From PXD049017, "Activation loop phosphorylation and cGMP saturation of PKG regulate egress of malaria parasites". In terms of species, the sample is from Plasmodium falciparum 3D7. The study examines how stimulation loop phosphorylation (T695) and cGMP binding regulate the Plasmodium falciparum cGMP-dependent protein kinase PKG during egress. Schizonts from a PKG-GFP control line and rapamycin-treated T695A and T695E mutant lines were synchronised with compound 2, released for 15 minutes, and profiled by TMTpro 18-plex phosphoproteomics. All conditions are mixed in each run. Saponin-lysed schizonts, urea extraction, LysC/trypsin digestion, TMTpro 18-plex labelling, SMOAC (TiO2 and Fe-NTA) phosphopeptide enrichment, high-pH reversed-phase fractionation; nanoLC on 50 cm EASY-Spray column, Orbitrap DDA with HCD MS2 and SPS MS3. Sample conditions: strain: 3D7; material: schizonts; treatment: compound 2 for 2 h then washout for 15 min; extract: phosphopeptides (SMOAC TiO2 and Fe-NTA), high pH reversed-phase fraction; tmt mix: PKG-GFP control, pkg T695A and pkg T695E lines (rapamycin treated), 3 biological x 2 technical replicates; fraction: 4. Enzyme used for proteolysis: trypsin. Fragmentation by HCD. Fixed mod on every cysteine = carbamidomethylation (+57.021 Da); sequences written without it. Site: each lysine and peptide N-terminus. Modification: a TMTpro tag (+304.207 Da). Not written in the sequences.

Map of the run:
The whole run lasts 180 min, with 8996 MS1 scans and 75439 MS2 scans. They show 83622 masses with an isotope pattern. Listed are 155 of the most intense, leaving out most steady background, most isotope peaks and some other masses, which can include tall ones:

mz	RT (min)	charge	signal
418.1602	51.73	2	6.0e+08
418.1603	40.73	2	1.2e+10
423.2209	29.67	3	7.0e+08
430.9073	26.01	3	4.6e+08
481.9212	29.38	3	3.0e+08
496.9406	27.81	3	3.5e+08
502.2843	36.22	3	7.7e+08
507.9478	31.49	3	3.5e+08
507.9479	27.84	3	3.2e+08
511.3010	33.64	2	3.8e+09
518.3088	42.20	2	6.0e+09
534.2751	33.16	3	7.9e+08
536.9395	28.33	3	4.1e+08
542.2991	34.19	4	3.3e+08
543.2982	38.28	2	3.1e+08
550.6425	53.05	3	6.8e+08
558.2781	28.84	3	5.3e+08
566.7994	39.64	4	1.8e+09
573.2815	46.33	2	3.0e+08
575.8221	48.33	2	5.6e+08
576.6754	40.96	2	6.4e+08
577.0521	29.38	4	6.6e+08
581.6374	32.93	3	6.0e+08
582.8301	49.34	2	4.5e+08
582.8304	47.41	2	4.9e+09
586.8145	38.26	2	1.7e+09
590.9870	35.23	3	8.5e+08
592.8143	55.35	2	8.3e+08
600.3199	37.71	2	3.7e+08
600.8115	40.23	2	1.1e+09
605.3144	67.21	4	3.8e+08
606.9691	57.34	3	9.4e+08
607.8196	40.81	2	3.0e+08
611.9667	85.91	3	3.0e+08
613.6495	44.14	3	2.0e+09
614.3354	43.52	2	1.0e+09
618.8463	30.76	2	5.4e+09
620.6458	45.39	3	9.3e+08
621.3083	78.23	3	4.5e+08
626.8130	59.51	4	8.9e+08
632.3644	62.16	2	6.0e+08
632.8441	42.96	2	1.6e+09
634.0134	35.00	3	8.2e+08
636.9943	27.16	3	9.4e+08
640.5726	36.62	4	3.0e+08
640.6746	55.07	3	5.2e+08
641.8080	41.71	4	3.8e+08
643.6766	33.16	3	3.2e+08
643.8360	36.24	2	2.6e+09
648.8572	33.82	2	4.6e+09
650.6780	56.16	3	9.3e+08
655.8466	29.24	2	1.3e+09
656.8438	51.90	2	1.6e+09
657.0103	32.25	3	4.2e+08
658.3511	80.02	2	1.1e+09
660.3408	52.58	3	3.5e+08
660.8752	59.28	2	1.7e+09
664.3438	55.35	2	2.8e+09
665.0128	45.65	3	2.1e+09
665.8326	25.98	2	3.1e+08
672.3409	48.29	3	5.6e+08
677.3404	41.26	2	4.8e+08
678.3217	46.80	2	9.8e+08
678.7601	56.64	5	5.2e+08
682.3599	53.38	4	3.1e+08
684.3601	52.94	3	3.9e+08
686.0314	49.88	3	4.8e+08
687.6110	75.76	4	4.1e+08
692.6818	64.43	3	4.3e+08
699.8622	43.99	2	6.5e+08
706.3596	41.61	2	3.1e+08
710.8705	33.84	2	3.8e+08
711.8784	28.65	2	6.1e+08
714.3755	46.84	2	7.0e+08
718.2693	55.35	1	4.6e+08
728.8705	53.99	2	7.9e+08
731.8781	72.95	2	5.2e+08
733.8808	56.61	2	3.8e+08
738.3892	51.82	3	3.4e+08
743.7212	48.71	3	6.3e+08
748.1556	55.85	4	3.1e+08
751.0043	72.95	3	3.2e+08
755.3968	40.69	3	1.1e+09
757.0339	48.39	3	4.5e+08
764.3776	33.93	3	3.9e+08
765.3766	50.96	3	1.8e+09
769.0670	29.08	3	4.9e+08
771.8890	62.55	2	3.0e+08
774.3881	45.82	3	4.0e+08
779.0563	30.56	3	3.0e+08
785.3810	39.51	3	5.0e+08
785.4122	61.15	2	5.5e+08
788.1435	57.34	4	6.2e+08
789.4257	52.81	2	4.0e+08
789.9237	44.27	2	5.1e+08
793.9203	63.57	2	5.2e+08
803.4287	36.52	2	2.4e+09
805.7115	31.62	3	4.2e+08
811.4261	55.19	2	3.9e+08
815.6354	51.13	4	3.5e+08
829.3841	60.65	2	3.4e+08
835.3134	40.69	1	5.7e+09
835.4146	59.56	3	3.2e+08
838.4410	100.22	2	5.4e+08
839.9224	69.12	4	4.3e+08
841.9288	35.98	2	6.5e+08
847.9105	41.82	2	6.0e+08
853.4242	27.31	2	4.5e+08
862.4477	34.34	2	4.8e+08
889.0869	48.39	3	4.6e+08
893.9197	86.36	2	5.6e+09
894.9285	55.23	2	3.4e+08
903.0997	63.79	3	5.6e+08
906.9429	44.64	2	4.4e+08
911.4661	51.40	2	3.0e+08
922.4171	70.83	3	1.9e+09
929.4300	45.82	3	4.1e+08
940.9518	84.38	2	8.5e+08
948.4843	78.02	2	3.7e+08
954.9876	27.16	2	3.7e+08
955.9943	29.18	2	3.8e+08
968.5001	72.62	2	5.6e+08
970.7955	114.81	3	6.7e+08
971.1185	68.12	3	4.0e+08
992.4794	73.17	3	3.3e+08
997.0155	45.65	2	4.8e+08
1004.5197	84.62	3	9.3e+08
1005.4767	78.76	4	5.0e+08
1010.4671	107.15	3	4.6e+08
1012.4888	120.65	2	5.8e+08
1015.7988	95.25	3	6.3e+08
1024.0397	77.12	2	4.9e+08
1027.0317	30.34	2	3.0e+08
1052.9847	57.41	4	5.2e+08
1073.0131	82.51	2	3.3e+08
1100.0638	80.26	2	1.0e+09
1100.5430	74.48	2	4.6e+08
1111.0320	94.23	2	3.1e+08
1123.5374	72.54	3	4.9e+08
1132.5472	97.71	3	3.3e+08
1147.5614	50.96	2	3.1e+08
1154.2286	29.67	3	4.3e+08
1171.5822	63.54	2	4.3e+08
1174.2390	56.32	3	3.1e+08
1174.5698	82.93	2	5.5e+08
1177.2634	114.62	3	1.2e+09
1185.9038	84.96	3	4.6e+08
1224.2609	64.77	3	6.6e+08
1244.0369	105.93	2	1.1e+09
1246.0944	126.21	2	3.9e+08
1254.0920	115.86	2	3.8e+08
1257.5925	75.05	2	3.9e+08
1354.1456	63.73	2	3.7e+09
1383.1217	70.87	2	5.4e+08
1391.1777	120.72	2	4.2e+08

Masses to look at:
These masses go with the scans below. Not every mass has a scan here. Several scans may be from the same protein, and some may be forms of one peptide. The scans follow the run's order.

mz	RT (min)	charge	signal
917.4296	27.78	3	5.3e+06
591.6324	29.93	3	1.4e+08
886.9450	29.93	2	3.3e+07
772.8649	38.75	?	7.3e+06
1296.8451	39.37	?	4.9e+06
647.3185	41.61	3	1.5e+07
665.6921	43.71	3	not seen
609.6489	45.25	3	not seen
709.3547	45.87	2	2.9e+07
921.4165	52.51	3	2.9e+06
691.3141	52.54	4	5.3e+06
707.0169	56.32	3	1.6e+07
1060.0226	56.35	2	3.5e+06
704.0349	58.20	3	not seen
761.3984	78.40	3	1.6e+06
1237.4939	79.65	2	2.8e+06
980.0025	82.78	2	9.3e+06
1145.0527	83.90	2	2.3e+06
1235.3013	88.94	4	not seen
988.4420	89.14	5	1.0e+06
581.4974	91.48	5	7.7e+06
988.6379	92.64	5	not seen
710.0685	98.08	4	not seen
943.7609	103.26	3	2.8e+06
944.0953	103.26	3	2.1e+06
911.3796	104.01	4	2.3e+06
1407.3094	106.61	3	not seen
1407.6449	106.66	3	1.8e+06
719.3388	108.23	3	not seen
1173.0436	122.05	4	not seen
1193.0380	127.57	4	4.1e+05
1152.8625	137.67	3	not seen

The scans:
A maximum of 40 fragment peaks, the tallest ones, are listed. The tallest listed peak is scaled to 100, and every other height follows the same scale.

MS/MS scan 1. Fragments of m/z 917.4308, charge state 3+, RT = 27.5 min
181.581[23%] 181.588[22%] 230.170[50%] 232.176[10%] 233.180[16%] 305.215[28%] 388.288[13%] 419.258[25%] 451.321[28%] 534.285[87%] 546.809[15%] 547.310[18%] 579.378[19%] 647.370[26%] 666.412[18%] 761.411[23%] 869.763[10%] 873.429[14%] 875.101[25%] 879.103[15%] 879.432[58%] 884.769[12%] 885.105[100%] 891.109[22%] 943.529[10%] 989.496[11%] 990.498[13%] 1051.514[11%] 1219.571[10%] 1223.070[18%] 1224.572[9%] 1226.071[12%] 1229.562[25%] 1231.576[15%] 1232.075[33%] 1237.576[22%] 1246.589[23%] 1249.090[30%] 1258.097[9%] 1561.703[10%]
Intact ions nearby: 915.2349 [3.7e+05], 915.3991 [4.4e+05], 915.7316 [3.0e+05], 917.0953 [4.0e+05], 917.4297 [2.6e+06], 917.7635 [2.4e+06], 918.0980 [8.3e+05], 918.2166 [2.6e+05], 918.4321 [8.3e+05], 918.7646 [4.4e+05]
Putative peptide: NDLNNNNNDNNNS[Phospho]SRSGAK
Assignment confidence: 95%
Matched peaks: cleaved tag (305.215); b1 (419.258); y1 (451.321); b2 (534.285); y8-H3PO4^2+ (546.809); y8-H3PO4^2+ iso1 (547.310); y3 (579.378); b3 (647.370); y4 (666.412); b4 (761.411); prec-H3PO4^3+ (884.769); b6 (989.496); b6 iso1 (990.498)

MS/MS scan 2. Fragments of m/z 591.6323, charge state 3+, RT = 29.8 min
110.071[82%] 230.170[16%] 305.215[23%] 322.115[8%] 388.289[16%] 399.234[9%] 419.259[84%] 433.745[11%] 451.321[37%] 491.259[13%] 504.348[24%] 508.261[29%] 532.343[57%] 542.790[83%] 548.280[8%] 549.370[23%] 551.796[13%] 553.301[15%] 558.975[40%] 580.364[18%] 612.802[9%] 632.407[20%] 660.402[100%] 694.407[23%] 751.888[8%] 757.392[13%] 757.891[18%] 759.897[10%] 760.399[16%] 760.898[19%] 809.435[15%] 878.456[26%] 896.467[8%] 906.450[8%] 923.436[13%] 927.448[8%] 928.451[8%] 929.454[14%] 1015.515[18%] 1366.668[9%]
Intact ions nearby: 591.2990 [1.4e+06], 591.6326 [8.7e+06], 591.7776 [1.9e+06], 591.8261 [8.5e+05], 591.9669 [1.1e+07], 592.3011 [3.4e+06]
Putative peptide: NLQHS[Phospho]DNEK
Assignment confidence: 99%
Matched peaks: immonium H (110.071); cleaved tag (305.215); b4^2+ (399.234); b1 (419.259); b5-H3PO4^2+ (433.745); y1 (451.321); b6-H3PO4^2+ (491.259); a2 (504.348); y6-H3PO4^2+ (508.261); b2 (532.343); b7-H3PO4^2+ (548.280); prec-H3PO4^3+ (558.975); y2 (580.364); b8-H3PO4^2+ (612.802); a3 (632.407); b3 (660.402); y3 (694.407); y4 (809.435); y5-H3PO4 (878.456); y6-H3PO4 (1015.515)

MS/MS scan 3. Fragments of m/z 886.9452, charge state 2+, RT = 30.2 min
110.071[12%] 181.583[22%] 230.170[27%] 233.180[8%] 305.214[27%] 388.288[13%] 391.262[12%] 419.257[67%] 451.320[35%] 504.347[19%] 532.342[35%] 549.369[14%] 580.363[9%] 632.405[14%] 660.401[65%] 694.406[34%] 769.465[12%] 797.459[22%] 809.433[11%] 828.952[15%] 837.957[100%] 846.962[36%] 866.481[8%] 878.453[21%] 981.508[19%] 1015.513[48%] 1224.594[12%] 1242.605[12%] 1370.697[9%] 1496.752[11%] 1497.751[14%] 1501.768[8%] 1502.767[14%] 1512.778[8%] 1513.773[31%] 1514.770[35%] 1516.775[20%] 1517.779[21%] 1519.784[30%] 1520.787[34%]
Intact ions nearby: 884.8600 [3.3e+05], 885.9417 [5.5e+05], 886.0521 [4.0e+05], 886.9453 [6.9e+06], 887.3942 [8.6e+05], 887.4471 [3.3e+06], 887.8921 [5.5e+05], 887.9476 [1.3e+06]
The same neutral mass as scan 2, at another charge and at about the same time. The peaks in common include that scan's b1, b2, b3, y1, y2, y3 and y4.
Putative peptide: NLQHS[Phospho]DNEK
Assignment confidence: 99%
Matched peaks: immonium H (110.071); cleaved tag (305.214); a1 (391.262); b1 (419.257); y1 (451.320); a2 (504.347); b2 (532.342); y2 (580.363); a3 (632.405); b3 (660.401); y3 (694.406); a4 (769.465); b4 (797.459); y4 (809.433); prec-H3PO4^2+ (837.957); b5-H3PO4 (866.481); y5-H3PO4 (878.453); b6-H3PO4 (981.508); y6-H3PO4 (1015.513); b8-H3PO4 (1224.594)

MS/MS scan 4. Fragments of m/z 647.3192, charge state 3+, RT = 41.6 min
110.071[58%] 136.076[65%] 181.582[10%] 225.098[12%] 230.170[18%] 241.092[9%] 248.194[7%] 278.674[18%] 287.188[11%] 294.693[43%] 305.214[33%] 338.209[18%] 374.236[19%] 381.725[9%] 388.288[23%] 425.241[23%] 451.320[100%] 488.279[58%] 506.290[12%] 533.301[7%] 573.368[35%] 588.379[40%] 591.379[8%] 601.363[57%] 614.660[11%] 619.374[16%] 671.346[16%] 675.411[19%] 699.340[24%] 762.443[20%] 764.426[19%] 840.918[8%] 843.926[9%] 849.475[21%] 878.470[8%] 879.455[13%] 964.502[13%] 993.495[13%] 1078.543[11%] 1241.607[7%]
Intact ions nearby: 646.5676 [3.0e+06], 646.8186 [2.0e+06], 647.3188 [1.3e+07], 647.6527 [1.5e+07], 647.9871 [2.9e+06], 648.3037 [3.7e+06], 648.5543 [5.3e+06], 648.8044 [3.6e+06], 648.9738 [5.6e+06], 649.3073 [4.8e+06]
Putative peptide: none found

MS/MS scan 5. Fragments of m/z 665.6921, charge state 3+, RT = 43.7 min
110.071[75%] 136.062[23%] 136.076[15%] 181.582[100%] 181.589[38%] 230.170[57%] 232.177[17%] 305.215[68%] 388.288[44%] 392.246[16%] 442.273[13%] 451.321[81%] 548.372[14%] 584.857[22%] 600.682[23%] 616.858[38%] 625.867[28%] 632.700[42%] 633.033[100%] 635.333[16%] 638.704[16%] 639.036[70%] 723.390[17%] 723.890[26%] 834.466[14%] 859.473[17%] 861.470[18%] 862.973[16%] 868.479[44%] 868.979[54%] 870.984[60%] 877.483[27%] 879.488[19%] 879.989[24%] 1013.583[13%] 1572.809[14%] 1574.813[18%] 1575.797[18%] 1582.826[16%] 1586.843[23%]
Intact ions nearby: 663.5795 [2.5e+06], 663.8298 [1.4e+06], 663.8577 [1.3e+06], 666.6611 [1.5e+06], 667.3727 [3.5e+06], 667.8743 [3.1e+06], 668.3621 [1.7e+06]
Putative peptide: SNENT[Phospho]IISRGSK via the M+1 peak
Assignment confidence: 20%
Close rivals: SNENTIISRGS[Phospho]K via the M+1 peak (5%)
The doubt is over which residue is modified.
Matched peaks, assuming the first: cleaved tag (305.215); b1 (392.246); y1 (451.321); prec-H3PO4^3+ (632.700); prec-H3PO4^3+ iso1 (633.033); b3 (635.333); b11-H3PO4^2+ (723.390); b11-H3PO4^2+ iso1 (723.890)

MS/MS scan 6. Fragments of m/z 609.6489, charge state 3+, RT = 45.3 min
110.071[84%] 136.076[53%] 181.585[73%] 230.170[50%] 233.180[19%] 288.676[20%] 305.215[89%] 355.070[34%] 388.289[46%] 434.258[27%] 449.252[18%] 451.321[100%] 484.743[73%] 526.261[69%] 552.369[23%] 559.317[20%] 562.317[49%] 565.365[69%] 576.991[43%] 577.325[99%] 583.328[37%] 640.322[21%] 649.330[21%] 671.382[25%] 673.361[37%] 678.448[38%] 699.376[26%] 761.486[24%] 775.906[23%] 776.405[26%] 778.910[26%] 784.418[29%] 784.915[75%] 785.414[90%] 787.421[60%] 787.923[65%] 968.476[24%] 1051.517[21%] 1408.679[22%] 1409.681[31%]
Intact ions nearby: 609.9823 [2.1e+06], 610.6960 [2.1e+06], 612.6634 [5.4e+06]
Putative peptide: RDNYDT[Phospho]LNK
Assignment confidence: 99%
Matched peaks: immonium Y (136.076); b2^2+ (288.676); cleaved tag (305.215); y1 (451.321); b5^2+ (484.743); b6-H3PO4^2+ (526.261); b2-NH3 (559.317); y2 (565.365); prec-H3PO4^3+ (576.991); b3-NH3 (673.361); y3 (678.448); y4-H3PO4 (761.486); b5 (968.476); b6-H3PO4 (1051.517)

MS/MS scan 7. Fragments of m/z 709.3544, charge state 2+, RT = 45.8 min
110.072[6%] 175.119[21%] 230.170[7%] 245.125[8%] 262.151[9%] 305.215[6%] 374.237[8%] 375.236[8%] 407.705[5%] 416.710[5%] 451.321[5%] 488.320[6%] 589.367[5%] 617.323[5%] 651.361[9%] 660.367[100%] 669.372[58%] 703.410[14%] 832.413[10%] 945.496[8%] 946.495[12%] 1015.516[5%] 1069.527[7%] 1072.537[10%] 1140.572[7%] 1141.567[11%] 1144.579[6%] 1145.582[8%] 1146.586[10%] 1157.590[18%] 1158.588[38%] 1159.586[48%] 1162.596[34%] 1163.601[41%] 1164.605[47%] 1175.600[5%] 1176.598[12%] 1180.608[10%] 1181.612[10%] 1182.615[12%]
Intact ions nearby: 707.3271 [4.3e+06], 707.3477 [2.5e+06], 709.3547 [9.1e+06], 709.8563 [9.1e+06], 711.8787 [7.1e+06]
Putative peptide: S[Phospho]NENTIISR
Assignment confidence: 99%
Matched peaks: y1 (175.119); y2-NH3 (245.125); y2 (262.151); cleaved tag (305.215); y3 (375.236); y4 (488.320); y5 (589.367); b3-H3PO4 (617.323); prec-H3PO4^2+ (660.367); y6 (703.410); b5-H3PO4 (832.413); b6-H3PO4 (945.496); y8 (946.495)

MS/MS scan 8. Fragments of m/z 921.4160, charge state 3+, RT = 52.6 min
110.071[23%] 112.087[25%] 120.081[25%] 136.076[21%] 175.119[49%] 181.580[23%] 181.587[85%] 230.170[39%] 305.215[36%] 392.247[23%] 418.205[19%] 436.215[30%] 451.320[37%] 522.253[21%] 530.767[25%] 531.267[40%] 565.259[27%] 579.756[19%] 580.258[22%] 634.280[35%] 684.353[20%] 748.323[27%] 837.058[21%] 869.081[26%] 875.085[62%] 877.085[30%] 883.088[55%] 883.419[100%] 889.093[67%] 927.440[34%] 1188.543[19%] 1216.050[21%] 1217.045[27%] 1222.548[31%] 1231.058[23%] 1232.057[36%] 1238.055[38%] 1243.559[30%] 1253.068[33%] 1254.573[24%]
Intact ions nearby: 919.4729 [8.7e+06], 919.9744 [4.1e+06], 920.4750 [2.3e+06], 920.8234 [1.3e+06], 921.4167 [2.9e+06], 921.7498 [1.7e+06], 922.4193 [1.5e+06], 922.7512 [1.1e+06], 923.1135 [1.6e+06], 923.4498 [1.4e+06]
Putative peptide: SYENEFNLSTDRRNS[Phospho]ESSSR
Assignment confidence: 90%
Matched peaks: immonium R-NH3 (112.087); immonium F (120.081); immonium Y (136.076); y1 (175.119); cleaved tag (305.215); b1 (392.247); y4-H2O (418.205); y4 (436.215); y9-H3PO4^2+ (530.767); y5 (565.259); y9^2+ (579.756); y9^2+ iso1 (580.258); y6-H3PO4 (634.280); b3 (684.353); y7-H3PO4 (748.323); b5 (927.440); b7 (1188.543)

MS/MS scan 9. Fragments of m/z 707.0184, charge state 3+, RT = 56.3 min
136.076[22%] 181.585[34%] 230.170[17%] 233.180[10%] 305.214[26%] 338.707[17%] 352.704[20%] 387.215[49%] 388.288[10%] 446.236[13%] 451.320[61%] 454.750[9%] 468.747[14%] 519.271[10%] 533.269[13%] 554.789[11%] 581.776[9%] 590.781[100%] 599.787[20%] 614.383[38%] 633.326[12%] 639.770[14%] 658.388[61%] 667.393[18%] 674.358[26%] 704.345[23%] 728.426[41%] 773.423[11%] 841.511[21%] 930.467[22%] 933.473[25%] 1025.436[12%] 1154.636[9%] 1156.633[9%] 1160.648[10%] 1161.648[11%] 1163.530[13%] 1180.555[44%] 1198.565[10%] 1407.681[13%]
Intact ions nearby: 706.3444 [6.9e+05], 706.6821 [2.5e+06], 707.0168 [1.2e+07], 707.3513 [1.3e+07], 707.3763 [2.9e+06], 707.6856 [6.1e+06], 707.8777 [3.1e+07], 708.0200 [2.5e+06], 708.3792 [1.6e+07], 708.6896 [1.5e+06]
Putative peptide: RNES[Phospho]YEDINYK
Assignment confidence: 95%
Matched peaks: immonium Y (136.076); cleaved tag (305.214); b3^2+ (352.704); b4-H3PO4^2+ (387.215); y1 (451.320); b5-H3PO4^2+ (468.747); b6-H3PO4^2+ (533.269); b7-H3PO4^2+ (590.781); y2 (614.383); b7^2+ (639.770); prec-H3PO4^3+ (674.358); b9-H3PO4^2+ (704.345); y3 (728.426); b4-H3PO4 (773.423); y4 (841.511); b7-H3PO4 (1180.555); b9-H3PO4 (1407.681)

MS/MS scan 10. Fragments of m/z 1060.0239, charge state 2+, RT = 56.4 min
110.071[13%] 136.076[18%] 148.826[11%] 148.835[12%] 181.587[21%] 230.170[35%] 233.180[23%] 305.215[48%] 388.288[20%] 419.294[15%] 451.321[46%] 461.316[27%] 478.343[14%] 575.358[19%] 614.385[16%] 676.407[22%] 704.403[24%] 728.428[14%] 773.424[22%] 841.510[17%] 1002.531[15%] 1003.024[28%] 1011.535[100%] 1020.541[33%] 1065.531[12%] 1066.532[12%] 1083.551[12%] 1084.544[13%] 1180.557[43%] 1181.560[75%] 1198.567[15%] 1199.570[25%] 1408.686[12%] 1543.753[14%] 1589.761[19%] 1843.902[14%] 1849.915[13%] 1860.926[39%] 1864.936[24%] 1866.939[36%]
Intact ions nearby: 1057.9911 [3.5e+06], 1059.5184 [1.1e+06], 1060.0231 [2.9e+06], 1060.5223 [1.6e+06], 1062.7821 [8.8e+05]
Same neutral mass as scan 9, at another charge and at about the same time. Recurring here: that scan's y1, y2, y3 and y4.
Putative peptide: RNES[Phospho]YEDINYK
Assignment confidence: 99%
Matched peaks: immonium Y (136.076); cleaved tag (305.215); y1 (451.321); b1 (461.316); b2 (575.358); y2 (614.385); a3 (676.407); b3 (704.403); y3 (728.428); b4-H3PO4 (773.424); y4 (841.510); b6-H3PO4 (1065.531); b6-H3PO4 iso1 (1066.532); b7-H3PO4 (1180.557)

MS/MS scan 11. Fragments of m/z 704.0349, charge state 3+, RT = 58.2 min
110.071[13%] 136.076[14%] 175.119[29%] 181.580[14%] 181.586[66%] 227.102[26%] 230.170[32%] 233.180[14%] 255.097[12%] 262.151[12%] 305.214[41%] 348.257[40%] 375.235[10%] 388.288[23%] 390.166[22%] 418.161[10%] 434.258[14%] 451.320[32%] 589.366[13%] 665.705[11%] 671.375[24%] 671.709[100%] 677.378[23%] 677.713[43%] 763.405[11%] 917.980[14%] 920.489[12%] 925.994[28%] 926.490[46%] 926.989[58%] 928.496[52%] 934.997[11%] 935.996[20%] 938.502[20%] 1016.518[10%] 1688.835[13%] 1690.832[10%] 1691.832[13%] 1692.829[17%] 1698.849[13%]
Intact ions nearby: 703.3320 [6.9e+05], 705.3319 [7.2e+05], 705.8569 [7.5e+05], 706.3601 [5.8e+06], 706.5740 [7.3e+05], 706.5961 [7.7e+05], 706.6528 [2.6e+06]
Relative to scan 7, this peptide measures about 692.39 Da heavier. Recurring here: that scan's y1, y2, y3 and y5.
Putative peptide: EMKS[Phospho]NENTIISR
Assignment confidence: 80%
Close rivals: EMKSNENT[Phospho]IISR (10%)
The doubt is over which residue is modified.
Matched peaks, assuming the first: y1 (175.119); y2 (262.151); cleaved tag (305.214); y3 (375.235); b1 (434.258); y5 (589.366); prec-H3PO4^3+ (671.375)

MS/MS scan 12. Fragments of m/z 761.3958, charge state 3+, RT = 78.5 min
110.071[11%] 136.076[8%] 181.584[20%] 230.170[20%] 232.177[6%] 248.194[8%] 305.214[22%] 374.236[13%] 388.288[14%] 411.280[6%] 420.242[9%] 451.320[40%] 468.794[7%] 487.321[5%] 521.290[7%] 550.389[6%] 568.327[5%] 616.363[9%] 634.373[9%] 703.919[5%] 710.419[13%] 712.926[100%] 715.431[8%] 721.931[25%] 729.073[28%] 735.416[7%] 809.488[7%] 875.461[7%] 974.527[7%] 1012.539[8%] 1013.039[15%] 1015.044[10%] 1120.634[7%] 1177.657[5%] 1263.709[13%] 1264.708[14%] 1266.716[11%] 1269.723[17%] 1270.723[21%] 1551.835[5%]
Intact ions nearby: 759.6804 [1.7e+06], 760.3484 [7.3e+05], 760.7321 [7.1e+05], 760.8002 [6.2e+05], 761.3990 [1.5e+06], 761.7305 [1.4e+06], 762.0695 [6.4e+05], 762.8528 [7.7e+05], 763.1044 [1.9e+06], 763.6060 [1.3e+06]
Putative peptide: DTITS[Phospho]LDTDDTLRK
Assignment confidence: 75%
Close rivals: DTITSLDT[Phospho]DDTLRK (20%)
The doubt is over which residue is modified.
Matched peaks, assuming the first: cleaved tag (305.214); y4^2+ (411.280); b1 (420.242); y1 (451.320); y5^2+ (468.794); b2 (521.290); b3-H2O (616.363); b3 (634.373); b4 (735.416)

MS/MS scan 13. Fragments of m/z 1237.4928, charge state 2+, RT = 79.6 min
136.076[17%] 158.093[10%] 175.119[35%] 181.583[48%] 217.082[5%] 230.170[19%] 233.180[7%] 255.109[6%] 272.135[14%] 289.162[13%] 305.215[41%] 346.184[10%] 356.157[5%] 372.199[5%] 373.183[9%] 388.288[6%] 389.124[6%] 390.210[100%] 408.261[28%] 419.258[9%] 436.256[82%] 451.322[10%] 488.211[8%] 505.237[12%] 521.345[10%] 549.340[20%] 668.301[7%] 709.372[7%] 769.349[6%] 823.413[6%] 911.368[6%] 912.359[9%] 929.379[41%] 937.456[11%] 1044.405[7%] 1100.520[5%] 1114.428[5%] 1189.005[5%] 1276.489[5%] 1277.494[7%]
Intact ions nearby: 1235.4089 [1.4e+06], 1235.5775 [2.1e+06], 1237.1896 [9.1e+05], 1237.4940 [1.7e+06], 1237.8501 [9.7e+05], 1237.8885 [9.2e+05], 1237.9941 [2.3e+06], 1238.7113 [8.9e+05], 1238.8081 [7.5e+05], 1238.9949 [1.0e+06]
Putative peptide: MICNNYYS[Phospho]DCTYDTNR
Assignment confidence: 98%
Matched peaks: immonium Y (136.076); y1-NH3 (158.093); y1 (175.119); int DT (217.082); y2-NH3 (272.135); y2 (289.162); cleaved tag (305.215); y3-H2O (372.199); y3-NH3 (373.183); int CNN (389.124); y3 (390.210); a1 (408.261); b1 (436.256); y4-NH3 (488.211); y4 (505.237); a2 (521.345); b2 (549.340); y5 (668.301); b3 (709.372); y6 (769.349); b4 (823.413); y7-H2O (911.368); y7-NH3 (912.359); y7 (929.379); b5 (937.456); y8 (1044.405); b6 (1100.520); y10-H3PO4 (1276.489); y10-H3PO4 iso1 (1277.494)

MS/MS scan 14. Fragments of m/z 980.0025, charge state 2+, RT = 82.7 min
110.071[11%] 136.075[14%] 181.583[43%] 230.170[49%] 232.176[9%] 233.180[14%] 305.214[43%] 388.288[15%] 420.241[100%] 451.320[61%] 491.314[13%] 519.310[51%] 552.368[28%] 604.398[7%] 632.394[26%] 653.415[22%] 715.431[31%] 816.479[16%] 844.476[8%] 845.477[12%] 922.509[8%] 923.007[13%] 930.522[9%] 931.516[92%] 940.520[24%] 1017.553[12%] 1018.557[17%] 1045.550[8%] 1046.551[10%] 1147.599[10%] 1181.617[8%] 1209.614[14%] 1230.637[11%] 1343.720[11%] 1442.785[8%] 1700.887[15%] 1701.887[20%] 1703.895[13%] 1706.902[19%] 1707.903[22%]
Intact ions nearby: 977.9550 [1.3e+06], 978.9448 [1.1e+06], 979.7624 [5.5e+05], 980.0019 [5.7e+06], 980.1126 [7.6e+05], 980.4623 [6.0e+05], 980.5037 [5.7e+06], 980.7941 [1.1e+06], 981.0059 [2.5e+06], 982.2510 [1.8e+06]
Putative peptide: DVLT[Phospho]ESNYTTK
Assignment confidence: 95%
Matched peaks: immonium Y (136.075); cleaved tag (305.214); b1 (420.241); y1 (451.320); a2 (491.314); b2 (519.310); y2 (552.368); a3 (604.398); b3 (632.394); y3 (653.415); b4-H3PO4 (715.431); y4 (816.479); b5-H3PO4 (844.476); y5 (930.522); y6 (1017.553); b7-H3PO4 (1045.550); b7-H3PO4 iso1 (1046.551)

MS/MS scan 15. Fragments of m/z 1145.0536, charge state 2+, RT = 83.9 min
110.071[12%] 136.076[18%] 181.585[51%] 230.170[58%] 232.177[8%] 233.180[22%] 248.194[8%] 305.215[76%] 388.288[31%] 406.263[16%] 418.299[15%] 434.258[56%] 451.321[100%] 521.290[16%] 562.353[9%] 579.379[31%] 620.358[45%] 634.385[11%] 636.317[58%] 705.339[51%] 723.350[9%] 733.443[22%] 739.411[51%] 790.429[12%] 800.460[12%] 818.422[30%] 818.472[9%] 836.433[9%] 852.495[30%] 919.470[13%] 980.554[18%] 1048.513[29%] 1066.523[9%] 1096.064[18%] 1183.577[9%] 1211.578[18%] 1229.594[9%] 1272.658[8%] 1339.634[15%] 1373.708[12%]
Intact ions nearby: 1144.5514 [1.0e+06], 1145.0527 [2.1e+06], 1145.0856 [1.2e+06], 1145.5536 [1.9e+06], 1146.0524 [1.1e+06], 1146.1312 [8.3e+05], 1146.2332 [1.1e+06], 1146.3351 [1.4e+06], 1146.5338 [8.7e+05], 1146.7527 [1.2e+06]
Putative peptide: ESDSLT[Phospho]EYQLCQK
Assignment confidence: 95%
Matched peaks: immonium Y (136.076); cleaved tag (305.215); a1 (406.263); b1 (434.258); y1 (451.321); b2 (521.290); y2-NH3 (562.353); y2 (579.379); b3 (636.317); b4-H2O (705.339); b4 (723.350); y3 (739.411); b5-H2O (818.422); b5 (836.433); y4 (852.495); b6-H3PO4 (919.470); y5 (980.554); b7-H3PO4 (1048.513); prec-H3PO4^2+ (1096.064); b8-H3PO4 (1211.578); y7 (1272.658); b9-H3PO4 (1339.634)

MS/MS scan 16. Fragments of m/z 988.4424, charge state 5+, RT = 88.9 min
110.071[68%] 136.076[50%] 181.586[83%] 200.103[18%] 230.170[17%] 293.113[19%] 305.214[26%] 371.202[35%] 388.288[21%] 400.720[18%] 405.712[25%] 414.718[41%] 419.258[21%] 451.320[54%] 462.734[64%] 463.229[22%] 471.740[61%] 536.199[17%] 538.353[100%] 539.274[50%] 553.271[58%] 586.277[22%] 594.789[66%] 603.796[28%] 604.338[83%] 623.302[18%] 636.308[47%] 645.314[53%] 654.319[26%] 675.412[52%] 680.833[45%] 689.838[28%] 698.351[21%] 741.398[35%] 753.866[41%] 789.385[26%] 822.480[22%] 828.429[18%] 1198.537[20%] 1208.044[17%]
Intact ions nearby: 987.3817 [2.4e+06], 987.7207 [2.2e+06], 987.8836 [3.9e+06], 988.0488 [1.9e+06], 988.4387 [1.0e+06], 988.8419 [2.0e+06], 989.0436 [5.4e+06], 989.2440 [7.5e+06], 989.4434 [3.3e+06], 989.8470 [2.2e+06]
Putative peptide: NANHSNYTTAQATTNGY[Phospho]EAIGENTFEHGTSFENCFHSK
Assignment confidence: 45%
Close rivals: NANHSNYTTAQATTNGYEAIGENTFEHGTS[Phospho]FENCFHSK (15%); NANHSNYTTAQATTNGYEAIGENTFEHGT[Phospho]SFENCFHSK (10%); NANHSNYTTAQATTNGYEAIGENT[Phospho]FEHGTSFENCFHSK (5%)
The doubt is over which residue is modified.
Matched peaks, assuming the first: immonium H (110.071); immonium Y (136.076); int AQ (200.103); cleaved tag (305.214); b4^2+ (371.202); b5-H2O^2+ (405.712); b5^2+ (414.718); b1 (419.258); y1 (451.320); b6-H2O^2+ (462.734); b6-NH3^2+ (463.229); b6^2+ (471.740); y2 (538.353); b7^2+ (553.271); b8-H2O^2+ (594.789); b8^2+ (603.796); b3 (604.338); b9-H2O^2+ (645.314); b9^2+ (654.319); y3 (675.412); b10-H2O^2+ (680.833); b10^2+ (689.838); b4 (741.398); b11^2+ (753.866); b12^2+ (789.385); y4 (822.480); b5 (828.429); y18-NH3^2+ (1208.044)

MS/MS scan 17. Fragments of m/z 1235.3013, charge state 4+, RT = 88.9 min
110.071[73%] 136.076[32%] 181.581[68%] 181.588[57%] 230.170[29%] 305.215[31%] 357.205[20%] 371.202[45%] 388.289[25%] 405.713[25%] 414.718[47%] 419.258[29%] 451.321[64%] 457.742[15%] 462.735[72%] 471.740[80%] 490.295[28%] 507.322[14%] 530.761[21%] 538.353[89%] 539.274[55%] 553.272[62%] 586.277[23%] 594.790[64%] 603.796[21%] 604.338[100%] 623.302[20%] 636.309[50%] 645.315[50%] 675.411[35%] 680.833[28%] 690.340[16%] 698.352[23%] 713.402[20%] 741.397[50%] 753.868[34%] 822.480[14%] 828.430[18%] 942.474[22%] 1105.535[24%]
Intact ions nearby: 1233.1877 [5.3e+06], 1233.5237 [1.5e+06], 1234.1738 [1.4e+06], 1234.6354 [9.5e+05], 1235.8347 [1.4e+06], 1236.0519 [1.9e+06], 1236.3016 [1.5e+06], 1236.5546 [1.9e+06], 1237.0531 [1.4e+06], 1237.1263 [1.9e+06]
Putative peptide: NANHSNYTT[Phospho]AQATTNGYEAIGENTFEHGTSFENCFHSK
Assignment confidence: 30%
Close rivals: NANHSNYTTAQATTNGYEAIGENTFEHGTS[Phospho]FENCFHSK (15%); NANHSNYT[Phospho]TAQATTNGYEAIGENTFEHGTSFENCFHSK (15%); NANHSNYTTAQATTNGYEAIGENTFEHGT[Phospho]SFENCFHSK (10%)
The doubt is over which residue is modified.
Matched peaks, assuming the first: immonium H (110.071); immonium Y (136.076); cleaved tag (305.215); b4^2+ (371.202); b5-H2O^2+ (405.713); b5^2+ (414.718); b1 (419.258); y1 (451.321); b6-H2O^2+ (462.735); b6^2+ (471.740); b2 (490.295); y2 (538.353); b7^2+ (553.272); b8-H2O^2+ (594.790); b8^2+ (603.796); b3 (604.338); b9-H3PO4^2+ (645.315); y3 (675.411); b10-H3PO4^2+ (680.833); a4 (713.402); b4 (741.397); y4 (822.480); b5 (828.430); b6 (942.474); b7 (1105.535)

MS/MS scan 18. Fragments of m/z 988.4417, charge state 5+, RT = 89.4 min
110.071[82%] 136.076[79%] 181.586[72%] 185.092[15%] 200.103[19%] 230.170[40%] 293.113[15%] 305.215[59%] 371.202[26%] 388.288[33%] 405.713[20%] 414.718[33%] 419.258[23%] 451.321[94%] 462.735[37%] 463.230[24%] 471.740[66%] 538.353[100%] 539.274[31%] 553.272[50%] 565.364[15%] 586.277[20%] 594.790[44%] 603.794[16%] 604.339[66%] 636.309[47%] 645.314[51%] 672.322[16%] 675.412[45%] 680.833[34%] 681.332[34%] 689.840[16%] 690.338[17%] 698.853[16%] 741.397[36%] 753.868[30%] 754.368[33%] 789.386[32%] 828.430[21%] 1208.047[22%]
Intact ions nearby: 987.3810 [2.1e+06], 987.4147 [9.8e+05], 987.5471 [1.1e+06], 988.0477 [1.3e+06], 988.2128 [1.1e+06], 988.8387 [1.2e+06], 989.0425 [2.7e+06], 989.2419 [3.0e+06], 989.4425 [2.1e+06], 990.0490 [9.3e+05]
Putative peptide: NANHSNYTTAQATTNGY[Phospho]EAIGENTFEHGTSFENCFHSK
Assignment confidence: 30%
Close rivals: NANHSNYTTAQATTNGYEAIGENTFEHGTS[Phospho]FENCFHSK (20%); NANHSNYTTAQATTNGYEAIGENTFEHGT[Phospho]SFENCFHSK (10%); NANHSNYTTAQATTNGYEAIGENT[Phospho]FEHGTSFENCFHSK (10%)
The doubt is over which residue is modified.
Matched peaks, assuming the first: immonium H (110.071); immonium Y (136.076); int AQ (200.103); cleaved tag (305.215); b4^2+ (371.202); b5-H2O^2+ (405.713); b5^2+ (414.718); b1 (419.258); y1 (451.321); b6-H2O^2+ (462.735); b6-NH3^2+ (463.230); b6^2+ (471.740); y2 (538.353); b7^2+ (553.272); b8-H2O^2+ (594.790); b8^2+ (603.794); b3 (604.339); b9-H2O^2+ (645.314); y3 (675.412); b10-H2O^2+ (680.833); b10-NH3^2+ (681.332); b10^2+ (689.840); b10^2+ iso1 (690.338); b4 (741.397); b11^2+ (753.868); b11^2+ iso1 (754.368); b12^2+ (789.386); b5 (828.430); y18-NH3^2+ (1208.047)

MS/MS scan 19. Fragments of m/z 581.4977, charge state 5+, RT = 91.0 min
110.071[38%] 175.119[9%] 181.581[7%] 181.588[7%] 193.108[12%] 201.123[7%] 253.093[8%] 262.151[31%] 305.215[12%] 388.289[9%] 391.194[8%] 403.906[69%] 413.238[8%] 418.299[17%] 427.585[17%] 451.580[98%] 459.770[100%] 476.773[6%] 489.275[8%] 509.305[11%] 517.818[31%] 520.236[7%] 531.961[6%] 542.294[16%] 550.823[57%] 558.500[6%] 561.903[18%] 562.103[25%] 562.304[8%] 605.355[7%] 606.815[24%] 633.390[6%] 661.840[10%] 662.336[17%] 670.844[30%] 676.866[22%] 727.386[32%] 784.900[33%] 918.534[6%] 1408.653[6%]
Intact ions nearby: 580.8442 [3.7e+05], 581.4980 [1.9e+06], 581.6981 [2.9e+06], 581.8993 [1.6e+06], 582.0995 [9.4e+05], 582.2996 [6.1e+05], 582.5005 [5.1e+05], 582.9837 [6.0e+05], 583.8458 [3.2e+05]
Putative peptide: no confident match

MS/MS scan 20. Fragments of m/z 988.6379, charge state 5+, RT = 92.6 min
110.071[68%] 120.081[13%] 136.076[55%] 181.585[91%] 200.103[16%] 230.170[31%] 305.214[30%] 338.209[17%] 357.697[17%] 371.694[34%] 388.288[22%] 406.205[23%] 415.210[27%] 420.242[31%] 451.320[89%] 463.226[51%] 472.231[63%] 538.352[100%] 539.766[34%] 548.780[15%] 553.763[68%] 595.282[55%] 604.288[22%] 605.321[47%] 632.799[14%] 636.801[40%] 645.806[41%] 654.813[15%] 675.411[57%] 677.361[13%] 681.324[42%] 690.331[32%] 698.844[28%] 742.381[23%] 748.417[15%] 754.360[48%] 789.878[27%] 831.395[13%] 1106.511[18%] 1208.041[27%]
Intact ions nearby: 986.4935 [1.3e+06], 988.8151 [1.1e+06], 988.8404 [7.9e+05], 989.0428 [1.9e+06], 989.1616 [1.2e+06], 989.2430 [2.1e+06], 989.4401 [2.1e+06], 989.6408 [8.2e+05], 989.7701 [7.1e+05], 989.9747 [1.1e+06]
Putative peptide: N[Deamidated]ANHSNYTTAQATTNGY[Phospho]EAIGENTFEHGTSFENCFHSK
Assignment confidence: 75%
Matched peaks: immonium H (110.071); immonium F (120.081); immonium Y (136.076); int AQ (200.103); cleaved tag (305.214); y3^2+ (338.209); b4^2+ (371.694); b5-H2O^2+ (406.205); b5^2+ (415.210); b1 (420.242); y1 (451.320); b6-H2O^2+ (463.226); b6^2+ (472.231); y2 (538.352); y6^2+ (548.780); b7^2+ (553.763); b8-H2O^2+ (595.282); b8^2+ (604.288); b3 (605.321); b9-H2O^2+ (645.806); b9^2+ (654.813); y3 (675.411); b10-H2O^2+ (681.324); b10^2+ (690.331); b4 (742.381); b11^2+ (754.360); b12^2+ (789.878); b13-H2O^2+ (831.395); b7 (1106.511); y18-NH3^2+ (1208.041)

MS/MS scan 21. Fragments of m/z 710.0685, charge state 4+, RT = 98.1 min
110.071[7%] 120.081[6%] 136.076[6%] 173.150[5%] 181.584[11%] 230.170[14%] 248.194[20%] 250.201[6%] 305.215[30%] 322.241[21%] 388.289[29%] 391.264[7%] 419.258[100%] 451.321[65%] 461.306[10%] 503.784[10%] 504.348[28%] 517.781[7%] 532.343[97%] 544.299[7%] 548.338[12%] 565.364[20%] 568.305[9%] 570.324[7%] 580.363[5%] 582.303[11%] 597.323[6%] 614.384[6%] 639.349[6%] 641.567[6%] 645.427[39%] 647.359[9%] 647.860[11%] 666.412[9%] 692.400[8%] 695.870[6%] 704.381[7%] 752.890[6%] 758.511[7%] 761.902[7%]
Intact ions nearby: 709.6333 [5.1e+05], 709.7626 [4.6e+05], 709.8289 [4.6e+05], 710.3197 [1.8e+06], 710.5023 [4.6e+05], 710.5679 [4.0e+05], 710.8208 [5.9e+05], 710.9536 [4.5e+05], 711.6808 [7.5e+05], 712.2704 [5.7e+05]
Putative peptide: unknown

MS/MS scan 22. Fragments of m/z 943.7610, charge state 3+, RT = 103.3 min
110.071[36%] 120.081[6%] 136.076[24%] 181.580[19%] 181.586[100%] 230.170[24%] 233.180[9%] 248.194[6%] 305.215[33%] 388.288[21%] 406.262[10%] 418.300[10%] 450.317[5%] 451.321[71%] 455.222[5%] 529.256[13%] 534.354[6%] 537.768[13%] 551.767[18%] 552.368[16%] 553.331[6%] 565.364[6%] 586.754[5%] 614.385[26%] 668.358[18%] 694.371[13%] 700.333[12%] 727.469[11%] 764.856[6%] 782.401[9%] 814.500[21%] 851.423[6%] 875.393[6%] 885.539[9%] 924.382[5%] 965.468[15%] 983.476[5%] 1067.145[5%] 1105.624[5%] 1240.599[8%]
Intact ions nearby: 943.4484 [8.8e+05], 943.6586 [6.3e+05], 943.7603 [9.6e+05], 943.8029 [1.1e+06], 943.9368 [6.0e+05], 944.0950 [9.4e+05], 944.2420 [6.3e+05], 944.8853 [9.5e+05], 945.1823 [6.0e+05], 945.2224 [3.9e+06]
Putative peptide: TFDNS[Phospho]NHIS[Phospho]DEGYASLYK
Assignment confidence: 95%
Matched peaks: immonium H (110.071); immonium F (120.081); immonium Y (136.076); cleaved tag (305.215); b1 (406.262); y1 (451.321); b7-H3PO4^2+ (551.767); b2 (553.331); y2 (614.385); b3 (668.358); y3 (727.469); b4 (782.401); y4 (814.500); b5-H3PO4 (851.423); y5 (885.539); b6-H3PO4 (965.468); y7 (1105.624)

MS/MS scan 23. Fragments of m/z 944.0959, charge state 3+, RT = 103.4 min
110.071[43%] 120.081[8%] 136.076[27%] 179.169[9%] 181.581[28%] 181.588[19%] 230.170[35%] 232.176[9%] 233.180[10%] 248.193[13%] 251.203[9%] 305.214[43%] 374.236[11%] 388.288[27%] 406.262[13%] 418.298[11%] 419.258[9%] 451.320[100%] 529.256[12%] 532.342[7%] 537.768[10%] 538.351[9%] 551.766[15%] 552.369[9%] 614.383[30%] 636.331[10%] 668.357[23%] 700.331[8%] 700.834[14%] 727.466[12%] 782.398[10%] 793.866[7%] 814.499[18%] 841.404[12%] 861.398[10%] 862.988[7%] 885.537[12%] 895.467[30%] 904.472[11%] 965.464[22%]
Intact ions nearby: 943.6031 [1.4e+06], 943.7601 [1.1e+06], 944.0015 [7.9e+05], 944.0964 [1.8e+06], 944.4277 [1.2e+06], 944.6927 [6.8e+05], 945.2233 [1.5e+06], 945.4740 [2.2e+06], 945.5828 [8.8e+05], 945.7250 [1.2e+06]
Putative peptide: TFDNS[Phospho]NHIS[Phospho]DEGYASLYK via the M+1 peak
Assignment confidence: 70%
Close rivals: TFDNS[Phospho]NHISDEGY[Phospho]ASLYK via the M+1 peak (25%)
The doubt is over which residue is modified.
Matched peaks, assuming the first: immonium H (110.071); immonium F (120.081); immonium Y (136.076); cleaved tag (305.214); b1 (406.262); y1 (451.320); b7-H3PO4^2+ (551.766); y2 (614.383); b3 (668.357); y3 (727.466); b4 (782.398); y4 (814.499); y5 (885.537); b6-H3PO4 (965.464)

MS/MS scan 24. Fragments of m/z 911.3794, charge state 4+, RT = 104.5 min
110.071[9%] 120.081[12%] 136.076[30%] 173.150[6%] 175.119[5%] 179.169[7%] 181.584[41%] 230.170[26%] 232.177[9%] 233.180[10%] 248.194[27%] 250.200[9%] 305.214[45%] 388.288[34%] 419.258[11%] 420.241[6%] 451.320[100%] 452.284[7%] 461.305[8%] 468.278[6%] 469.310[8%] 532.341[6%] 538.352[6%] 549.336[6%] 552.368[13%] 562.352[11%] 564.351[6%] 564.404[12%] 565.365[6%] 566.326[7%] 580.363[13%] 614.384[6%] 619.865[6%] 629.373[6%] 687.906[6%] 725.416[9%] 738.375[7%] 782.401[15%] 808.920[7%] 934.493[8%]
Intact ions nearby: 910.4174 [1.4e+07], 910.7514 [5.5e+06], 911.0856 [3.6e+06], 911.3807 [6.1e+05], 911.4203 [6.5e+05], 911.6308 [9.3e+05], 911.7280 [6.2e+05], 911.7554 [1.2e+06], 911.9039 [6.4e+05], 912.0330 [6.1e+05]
Putative peptide: unassigned

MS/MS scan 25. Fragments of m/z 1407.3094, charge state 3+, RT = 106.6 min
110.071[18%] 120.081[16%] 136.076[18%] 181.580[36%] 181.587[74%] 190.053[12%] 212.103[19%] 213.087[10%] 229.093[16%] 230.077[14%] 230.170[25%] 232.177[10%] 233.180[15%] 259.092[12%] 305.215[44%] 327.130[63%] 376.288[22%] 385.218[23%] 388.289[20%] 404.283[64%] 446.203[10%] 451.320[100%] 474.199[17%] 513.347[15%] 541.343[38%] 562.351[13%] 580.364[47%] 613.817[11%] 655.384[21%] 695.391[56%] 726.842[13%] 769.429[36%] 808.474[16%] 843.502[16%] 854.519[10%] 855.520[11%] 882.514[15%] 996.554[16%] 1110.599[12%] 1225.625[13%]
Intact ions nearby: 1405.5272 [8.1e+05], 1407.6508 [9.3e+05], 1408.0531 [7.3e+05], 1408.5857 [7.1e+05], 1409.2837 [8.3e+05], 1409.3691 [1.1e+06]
Putative peptide: VHNNINNDEDNNLPNDFFDS[Phospho]LNNENNIDEK via the M+1 peak
Assignment confidence: 65%
Matched peaks: immonium H (110.071); immonium F (120.081); int PN (212.103); int NN (229.093); int ND (230.077); cleaved tag (305.215); int PND (327.130); a1 (376.288); b4^2+ (385.218); b1 (404.283); y1 (451.320); int PNDF (474.199); a2 (513.347); b2 (541.343); y2-H2O (562.351); y2 (580.364); b3 (655.384); y3 (695.391); b10-NH3^2+ (726.842); b4 (769.429); y4 (808.474); a5 (854.519); a5 iso1 (855.520); b5 (882.514); b6 (996.554); b7 (1110.599); b8 (1225.625)

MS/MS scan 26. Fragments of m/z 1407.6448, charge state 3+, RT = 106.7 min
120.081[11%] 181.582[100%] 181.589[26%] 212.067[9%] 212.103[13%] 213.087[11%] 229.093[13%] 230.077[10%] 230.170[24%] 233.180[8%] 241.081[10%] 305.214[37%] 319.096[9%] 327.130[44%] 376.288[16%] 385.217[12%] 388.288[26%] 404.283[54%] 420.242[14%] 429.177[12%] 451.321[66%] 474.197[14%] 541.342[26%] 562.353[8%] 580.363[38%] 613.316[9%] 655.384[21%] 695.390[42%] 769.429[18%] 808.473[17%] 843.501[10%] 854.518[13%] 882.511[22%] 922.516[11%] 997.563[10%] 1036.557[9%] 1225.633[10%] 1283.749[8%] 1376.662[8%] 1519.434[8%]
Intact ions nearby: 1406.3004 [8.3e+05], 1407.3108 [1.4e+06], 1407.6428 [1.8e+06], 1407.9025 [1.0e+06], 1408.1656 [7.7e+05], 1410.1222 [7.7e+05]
Putative peptide: VHNNINNDEDNNLPNDFFDS[Phospho]LNNENNIDEK via the M+2 peak
Assignment confidence: 75%
Matched peaks: immonium F (120.081); int PN (212.103); int NN (229.093); int ND (230.077); cleaved tag (305.214); int PND (327.130); a1 (376.288); b4^2+ (385.217); b1 (404.283); y1 (451.321); int PNDF (474.197); b2 (541.342); y2-H2O (562.353); y2 (580.363); b8^2+ (613.316); b3 (655.384); y3 (695.390); b4 (769.429); y4 (808.473); a5 (854.518); b5 (882.511); y5 (922.516); y6 (1036.557); b8 (1225.633); y9-NH3 (1376.662)

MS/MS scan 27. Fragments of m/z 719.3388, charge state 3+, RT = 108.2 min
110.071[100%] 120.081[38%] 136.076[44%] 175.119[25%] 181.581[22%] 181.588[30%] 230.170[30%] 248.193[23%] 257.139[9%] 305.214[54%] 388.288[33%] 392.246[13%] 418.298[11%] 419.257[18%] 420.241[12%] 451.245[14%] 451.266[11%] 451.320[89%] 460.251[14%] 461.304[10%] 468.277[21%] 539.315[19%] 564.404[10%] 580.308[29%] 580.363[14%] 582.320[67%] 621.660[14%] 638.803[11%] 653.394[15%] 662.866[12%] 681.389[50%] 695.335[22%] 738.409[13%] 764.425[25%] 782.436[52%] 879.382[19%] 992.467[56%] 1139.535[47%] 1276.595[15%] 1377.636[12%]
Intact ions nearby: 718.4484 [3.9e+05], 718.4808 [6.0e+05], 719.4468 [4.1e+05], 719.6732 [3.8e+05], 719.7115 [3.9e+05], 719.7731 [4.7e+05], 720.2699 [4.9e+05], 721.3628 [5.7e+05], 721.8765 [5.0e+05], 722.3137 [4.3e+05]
Putative peptide: YNVTHFLS[Phospho]DDEYIR
Assignment confidence: 99%
Matched peaks: immonium H (110.071); immonium F (120.081); immonium Y (136.076); y1 (175.119); cleaved tag (305.214); b5-H2O^2+ (451.245); y3 (451.266); b5^2+ (460.251); b1 (468.277); y4 (580.308); b2 (582.320); y10-H3PO4^2+ (638.803); a3 (653.394); b3 (681.389); y5 (695.335); b4-H2O (764.425); b4 (782.436); y7-H3PO4 (879.382); y8-H3PO4 (992.467); y9-H3PO4 (1139.535); y10-H3PO4 (1276.595); y11-H3PO4 (1377.636)

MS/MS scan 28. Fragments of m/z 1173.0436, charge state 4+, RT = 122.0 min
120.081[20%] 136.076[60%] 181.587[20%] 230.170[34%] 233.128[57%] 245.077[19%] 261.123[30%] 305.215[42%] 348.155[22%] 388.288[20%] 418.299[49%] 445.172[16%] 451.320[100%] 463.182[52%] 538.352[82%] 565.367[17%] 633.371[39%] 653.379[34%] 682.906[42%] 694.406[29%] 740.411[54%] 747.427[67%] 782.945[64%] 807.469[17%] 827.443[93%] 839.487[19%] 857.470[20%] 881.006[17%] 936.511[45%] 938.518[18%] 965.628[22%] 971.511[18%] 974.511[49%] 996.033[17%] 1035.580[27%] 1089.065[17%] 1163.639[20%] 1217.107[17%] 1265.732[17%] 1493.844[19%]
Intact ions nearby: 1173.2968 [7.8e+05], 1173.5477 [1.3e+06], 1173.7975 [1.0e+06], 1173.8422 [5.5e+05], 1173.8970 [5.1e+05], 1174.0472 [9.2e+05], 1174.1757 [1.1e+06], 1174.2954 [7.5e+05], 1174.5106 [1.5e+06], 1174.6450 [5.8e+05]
Putative peptide: LKDEGNVEALT[Phospho]DDGEEGSINEADPYSDYFSSDSK
Assignment confidence: 95%
Matched peaks: immonium F (120.081); immonium Y (136.076); int PY-CO (233.128); int DE (245.077); int PY (261.123); cleaved tag (305.215); int PYS (348.155); b1 (418.299); y1 (451.320); int DPYS (463.182); y2 (538.352); b6^2+ (633.371); y3 (653.379); b7^2+ (682.906); y4 (740.411); b8^2+ (747.427); b9^2+ (782.945); y5 (827.443); b10^2+ (839.487); b11-H3PO4^2+ (881.006); b12-H3PO4^2+ (938.518); b3 (965.628); y6 (974.511); b13-H3PO4^2+ (996.033); b15-H3PO4^2+ (1089.065); b6 (1265.732); b8 (1493.844)

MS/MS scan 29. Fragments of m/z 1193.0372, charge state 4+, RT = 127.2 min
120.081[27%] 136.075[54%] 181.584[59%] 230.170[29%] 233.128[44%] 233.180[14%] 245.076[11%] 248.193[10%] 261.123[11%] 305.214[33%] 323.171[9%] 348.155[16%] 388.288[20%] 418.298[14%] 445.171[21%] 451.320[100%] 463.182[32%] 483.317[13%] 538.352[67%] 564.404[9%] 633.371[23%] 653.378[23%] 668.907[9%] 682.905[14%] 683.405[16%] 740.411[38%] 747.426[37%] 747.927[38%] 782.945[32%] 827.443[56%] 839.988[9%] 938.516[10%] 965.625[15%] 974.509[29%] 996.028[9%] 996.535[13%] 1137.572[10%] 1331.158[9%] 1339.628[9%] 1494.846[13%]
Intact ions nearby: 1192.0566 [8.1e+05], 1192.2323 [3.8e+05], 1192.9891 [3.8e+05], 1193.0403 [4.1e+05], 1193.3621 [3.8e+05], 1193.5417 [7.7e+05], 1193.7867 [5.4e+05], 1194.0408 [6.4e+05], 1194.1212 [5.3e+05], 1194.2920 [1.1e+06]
Relative to scan 28, the neutral mass is about 79.97 Da heavier. The peaks in common include that scan's b8^2+, b9^2+, y1, y2, y3, y4, y5 and y6.
Putative peptide: LKDEGNVEALT[Phospho]DDGEEGS[Phospho]INEADPYSDYFSSDSK
Assignment confidence: 50%
Close rivals: LKDEGNVEALT[Phospho]DDGEEGSINEADPY[Phospho]SDYFSSDSK (25%); LKDEGNVEALT[Phospho]DDGEEGSINEADPYS[Phospho]DYFSSDSK (10%)
The doubt is over which residue is modified.
Matched peaks, assuming the first: immonium F (120.081); immonium Y (136.075); int PY-CO (233.128); int DE (245.076); int PY (261.123); cleaved tag (305.214); int PYS (348.155); b1 (418.298); y1 (451.320); int DPYS (463.182); b3^2+ (483.317); y2 (538.352); b6^2+ (633.371); y3 (653.378); b7^2+ (682.905); b7^2+ iso1 (683.405); y4 (740.411); b8^2+ (747.426); b8^2+ iso1 (747.927); b9^2+ (782.945); y5 (827.443); b12-H3PO4^2+ (938.516); b3 (965.625); y6 (974.509); b13-H3PO4^2+ (996.028); b13-H3PO4^2+ iso1 (996.535); y7 (1137.572); y9 (1339.628)

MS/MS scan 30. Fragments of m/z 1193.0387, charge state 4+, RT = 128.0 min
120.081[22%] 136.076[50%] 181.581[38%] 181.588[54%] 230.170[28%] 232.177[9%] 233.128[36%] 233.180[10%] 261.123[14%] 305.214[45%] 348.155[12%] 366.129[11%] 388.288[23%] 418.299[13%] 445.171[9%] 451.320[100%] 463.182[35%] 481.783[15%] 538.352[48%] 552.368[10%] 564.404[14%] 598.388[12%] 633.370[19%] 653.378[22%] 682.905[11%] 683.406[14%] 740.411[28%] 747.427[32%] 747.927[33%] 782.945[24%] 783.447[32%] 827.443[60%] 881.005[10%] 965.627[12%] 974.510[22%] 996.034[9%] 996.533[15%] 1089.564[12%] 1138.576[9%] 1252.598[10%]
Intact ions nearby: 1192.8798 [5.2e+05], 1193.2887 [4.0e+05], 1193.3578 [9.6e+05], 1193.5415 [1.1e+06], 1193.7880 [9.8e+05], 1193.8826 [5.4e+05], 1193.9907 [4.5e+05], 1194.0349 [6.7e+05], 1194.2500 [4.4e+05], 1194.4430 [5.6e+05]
Putative peptide: LKDEGNVEALT[Phospho]DDGEEGSINEADPYS[Phospho]DYFSSDSK
Assignment confidence: 35%
Close rivals: LKDEGNVEALT[Phospho]DDGEEGS[Phospho]INEADPYSDYFSSDSK (30%); LKDEGNVEALT[Phospho]DDGEEGSINEADPY[Phospho]SDYFSSDSK (10%)
The doubt is over which residue is modified.
Matched peaks, assuming the first: immonium F (120.081); immonium Y (136.076); int PY-CO (233.128); int PY (261.123); cleaved tag (305.214); b1 (418.299); y1 (451.320); y2 (538.352); b6^2+ (633.370); y3 (653.378); b7^2+ (682.905); b7^2+ iso1 (683.406); y4 (740.411); b8^2+ (747.427); b8^2+ iso1 (747.927); b9^2+ (782.945); b9^2+ iso1 (783.447); y5 (827.443); b11-H3PO4^2+ (881.005); b3 (965.627); y6 (974.510); b13-H3PO4^2+ (996.034); b13-H3PO4^2+ iso1 (996.533); y8 (1252.598)

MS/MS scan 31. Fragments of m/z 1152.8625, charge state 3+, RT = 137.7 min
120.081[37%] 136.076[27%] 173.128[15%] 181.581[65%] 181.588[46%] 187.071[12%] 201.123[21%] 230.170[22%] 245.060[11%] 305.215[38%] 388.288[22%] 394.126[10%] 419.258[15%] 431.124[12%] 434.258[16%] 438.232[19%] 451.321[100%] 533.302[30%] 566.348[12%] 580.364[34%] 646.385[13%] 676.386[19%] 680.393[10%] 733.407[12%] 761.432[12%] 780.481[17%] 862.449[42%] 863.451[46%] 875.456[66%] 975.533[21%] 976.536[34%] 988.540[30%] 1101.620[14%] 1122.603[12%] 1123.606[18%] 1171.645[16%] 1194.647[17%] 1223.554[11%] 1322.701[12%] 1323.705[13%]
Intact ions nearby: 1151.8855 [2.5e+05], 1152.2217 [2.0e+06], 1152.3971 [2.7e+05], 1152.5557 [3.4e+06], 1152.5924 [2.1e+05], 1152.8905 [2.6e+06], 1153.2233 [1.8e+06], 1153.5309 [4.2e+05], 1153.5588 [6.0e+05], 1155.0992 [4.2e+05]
Putative peptide: NNLNDLLS[Phospho]LEYDDVDVDSNEDNDK
Assignment confidence: 50%
Close rivals: NNLNDLLSLEYDDVDVDS[Phospho]NEDNDK (25%); NNLNDLLSLEY[Phospho]DDVDVDSNEDNDK (15%)
The doubt is over which residue is modified.
Matched peaks, assuming the first: immonium Y (136.076); cleaved tag (305.215); int YDD (394.126); b1 (419.258); y1 (451.321); b2 (533.302); y2 (566.348); b3 (646.385); y3 (680.393); b5 (875.456); b6 (988.540); b7 (1101.620)

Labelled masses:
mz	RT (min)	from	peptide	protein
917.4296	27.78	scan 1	NDLNNNNNDNNNS[Phospho]SRSGAK	serca (or a close relative)
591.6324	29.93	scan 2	NLQHS[Phospho]DNEK	Uncharacterized protein (Q8IDF2)
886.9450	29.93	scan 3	NLQHS[Phospho]DNEK	Uncharacterized protein (Q8IDF2)
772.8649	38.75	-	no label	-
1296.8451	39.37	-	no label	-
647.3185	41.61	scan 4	no label	-
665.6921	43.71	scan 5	SNENT[Phospho]IISRGSK via the M+1 peak (only a guess)	serca, if the peptide is right
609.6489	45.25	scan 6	RDNYDT[Phospho]LNK	Uncharacterized protein (C0H468)
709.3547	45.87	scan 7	S[Phospho]NENTIISR	serca
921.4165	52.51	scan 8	SYENEFNLSTDRRNS[Phospho]ESSSR	Uncharacterized protein (C0H468)
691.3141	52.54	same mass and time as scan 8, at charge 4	SYENEFNLSTDRRNS[Phospho]ESSSR	Uncharacterized protein (C0H468)
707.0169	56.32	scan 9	RNES[Phospho]YEDINYK	PI3K/PI4K catalytic domain-containing protein (Q8IES7)
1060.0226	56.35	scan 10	RNES[Phospho]YEDINYK	PI3K/PI4K catalytic domain-containing protein (Q8IES7)
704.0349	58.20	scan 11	EMKS[Phospho]NENTIISR (site uncertain)	serca
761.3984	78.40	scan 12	DTITS[Phospho]LDTDDTLRK (site uncertain)	PI3K/PI4K catalytic domain-containing protein (Q8IES7)
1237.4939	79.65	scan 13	MICNNYYS[Phospho]DCTYDTNR	PI3K/PI4K catalytic domain-containing protein (Q8IES7)
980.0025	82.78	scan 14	DVLT[Phospho]ESNYTTK	Uncharacterized protein (Q8IDF2)
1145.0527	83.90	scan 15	ESDSLT[Phospho]EYQLCQK	serca
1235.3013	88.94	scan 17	NANHSNYTT[Phospho]AQATTNGYEAIGENTFEHGTSFENCFHSK (only a guess)	serca, if the peptide is right
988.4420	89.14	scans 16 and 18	NANHSNYTTAQATTNGY[Phospho]EAIGENTFEHGTSFENCFHSK (only a guess)	serca, if the peptide is right
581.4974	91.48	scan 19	no label	-
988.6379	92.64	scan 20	N[Deamidated]ANHSNYTTAQATTNGY[Phospho]EAIGENTFEHGTSFENCFHSK (uncertain)	serca, if the peptide is right
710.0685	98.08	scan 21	no label	-
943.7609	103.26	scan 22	TFDNS[Phospho]NHIS[Phospho]DEGYASLYK	PI3K/PI4K catalytic domain-containing protein (Q8IES7)
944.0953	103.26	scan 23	TFDNS[Phospho]NHIS[Phospho]DEGYASLYK via the M+1 peak (site uncertain)	PI3K/PI4K catalytic domain-containing protein (Q8IES7)
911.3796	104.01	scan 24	no label	-
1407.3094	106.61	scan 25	VHNNINNDEDNNLPNDFFDS[Phospho]LNNENNIDEK via the M+1 peak (uncertain)	Uncharacterized protein (Q8IDF2), if the peptide is right
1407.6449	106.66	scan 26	VHNNINNDEDNNLPNDFFDS[Phospho]LNNENNIDEK via the M+2 peak (uncertain)	Uncharacterized protein (Q8IDF2), if the peptide is right
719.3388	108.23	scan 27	YNVTHFLS[Phospho]DDEYIR	PI3K/PI4K catalytic domain-containing protein (Q8IES7)
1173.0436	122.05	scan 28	LKDEGNVEALT[Phospho]DDGEEGSINEADPYSDYFSSDSK	serca
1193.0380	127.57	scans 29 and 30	LKDEGNVEALT[Phospho]DDGEEGS[Phospho]INEADPYSDYFSSDSK (site uncertain)	serca
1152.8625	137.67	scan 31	NNLNDLLS[Phospho]LEYDDVDVDSNEDNDK (site uncertain)	Uncharacterized protein (Q8IDF2)

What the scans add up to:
- Scans 1, 7, 11, 15, 28 and 29: 5 peptides of P-type Ca(2+) transporter (serca, E1CC12). These scans cover residues 378-390, 417-450, 454-472 and 479-490 of its 1228 residues. 1 of the peptides could also come from a close relative. Scans 5, 16, 17, 18, 20 and 30 may belong here too.
- Scans 2, 3, 14 and 31: 3 peptides of Uncharacterized protein (PF3D7_1354900, Q8IDF2). These scans cover residues 189-197, 303-326 and 330-340 of its 637 residues. Scans 25 and 26 may belong here too.
- Scans 6 and 8: 2 peptides of Uncharacterized protein (PF3D7_0301600, C0H468). These scans cover residues 399-407 and 606-625 of its 732 residues.
- Scans 9, 10, 12, 13, 22, 23 and 27: 5 peptides of PI3K/PI4K catalytic domain-containing protein (PF3D7_1303800, Q8IES7). These scans cover residues 779-794, 1063-1080, 1878-1891, 6374-6387 and 6392-6402 of its 9271 residues.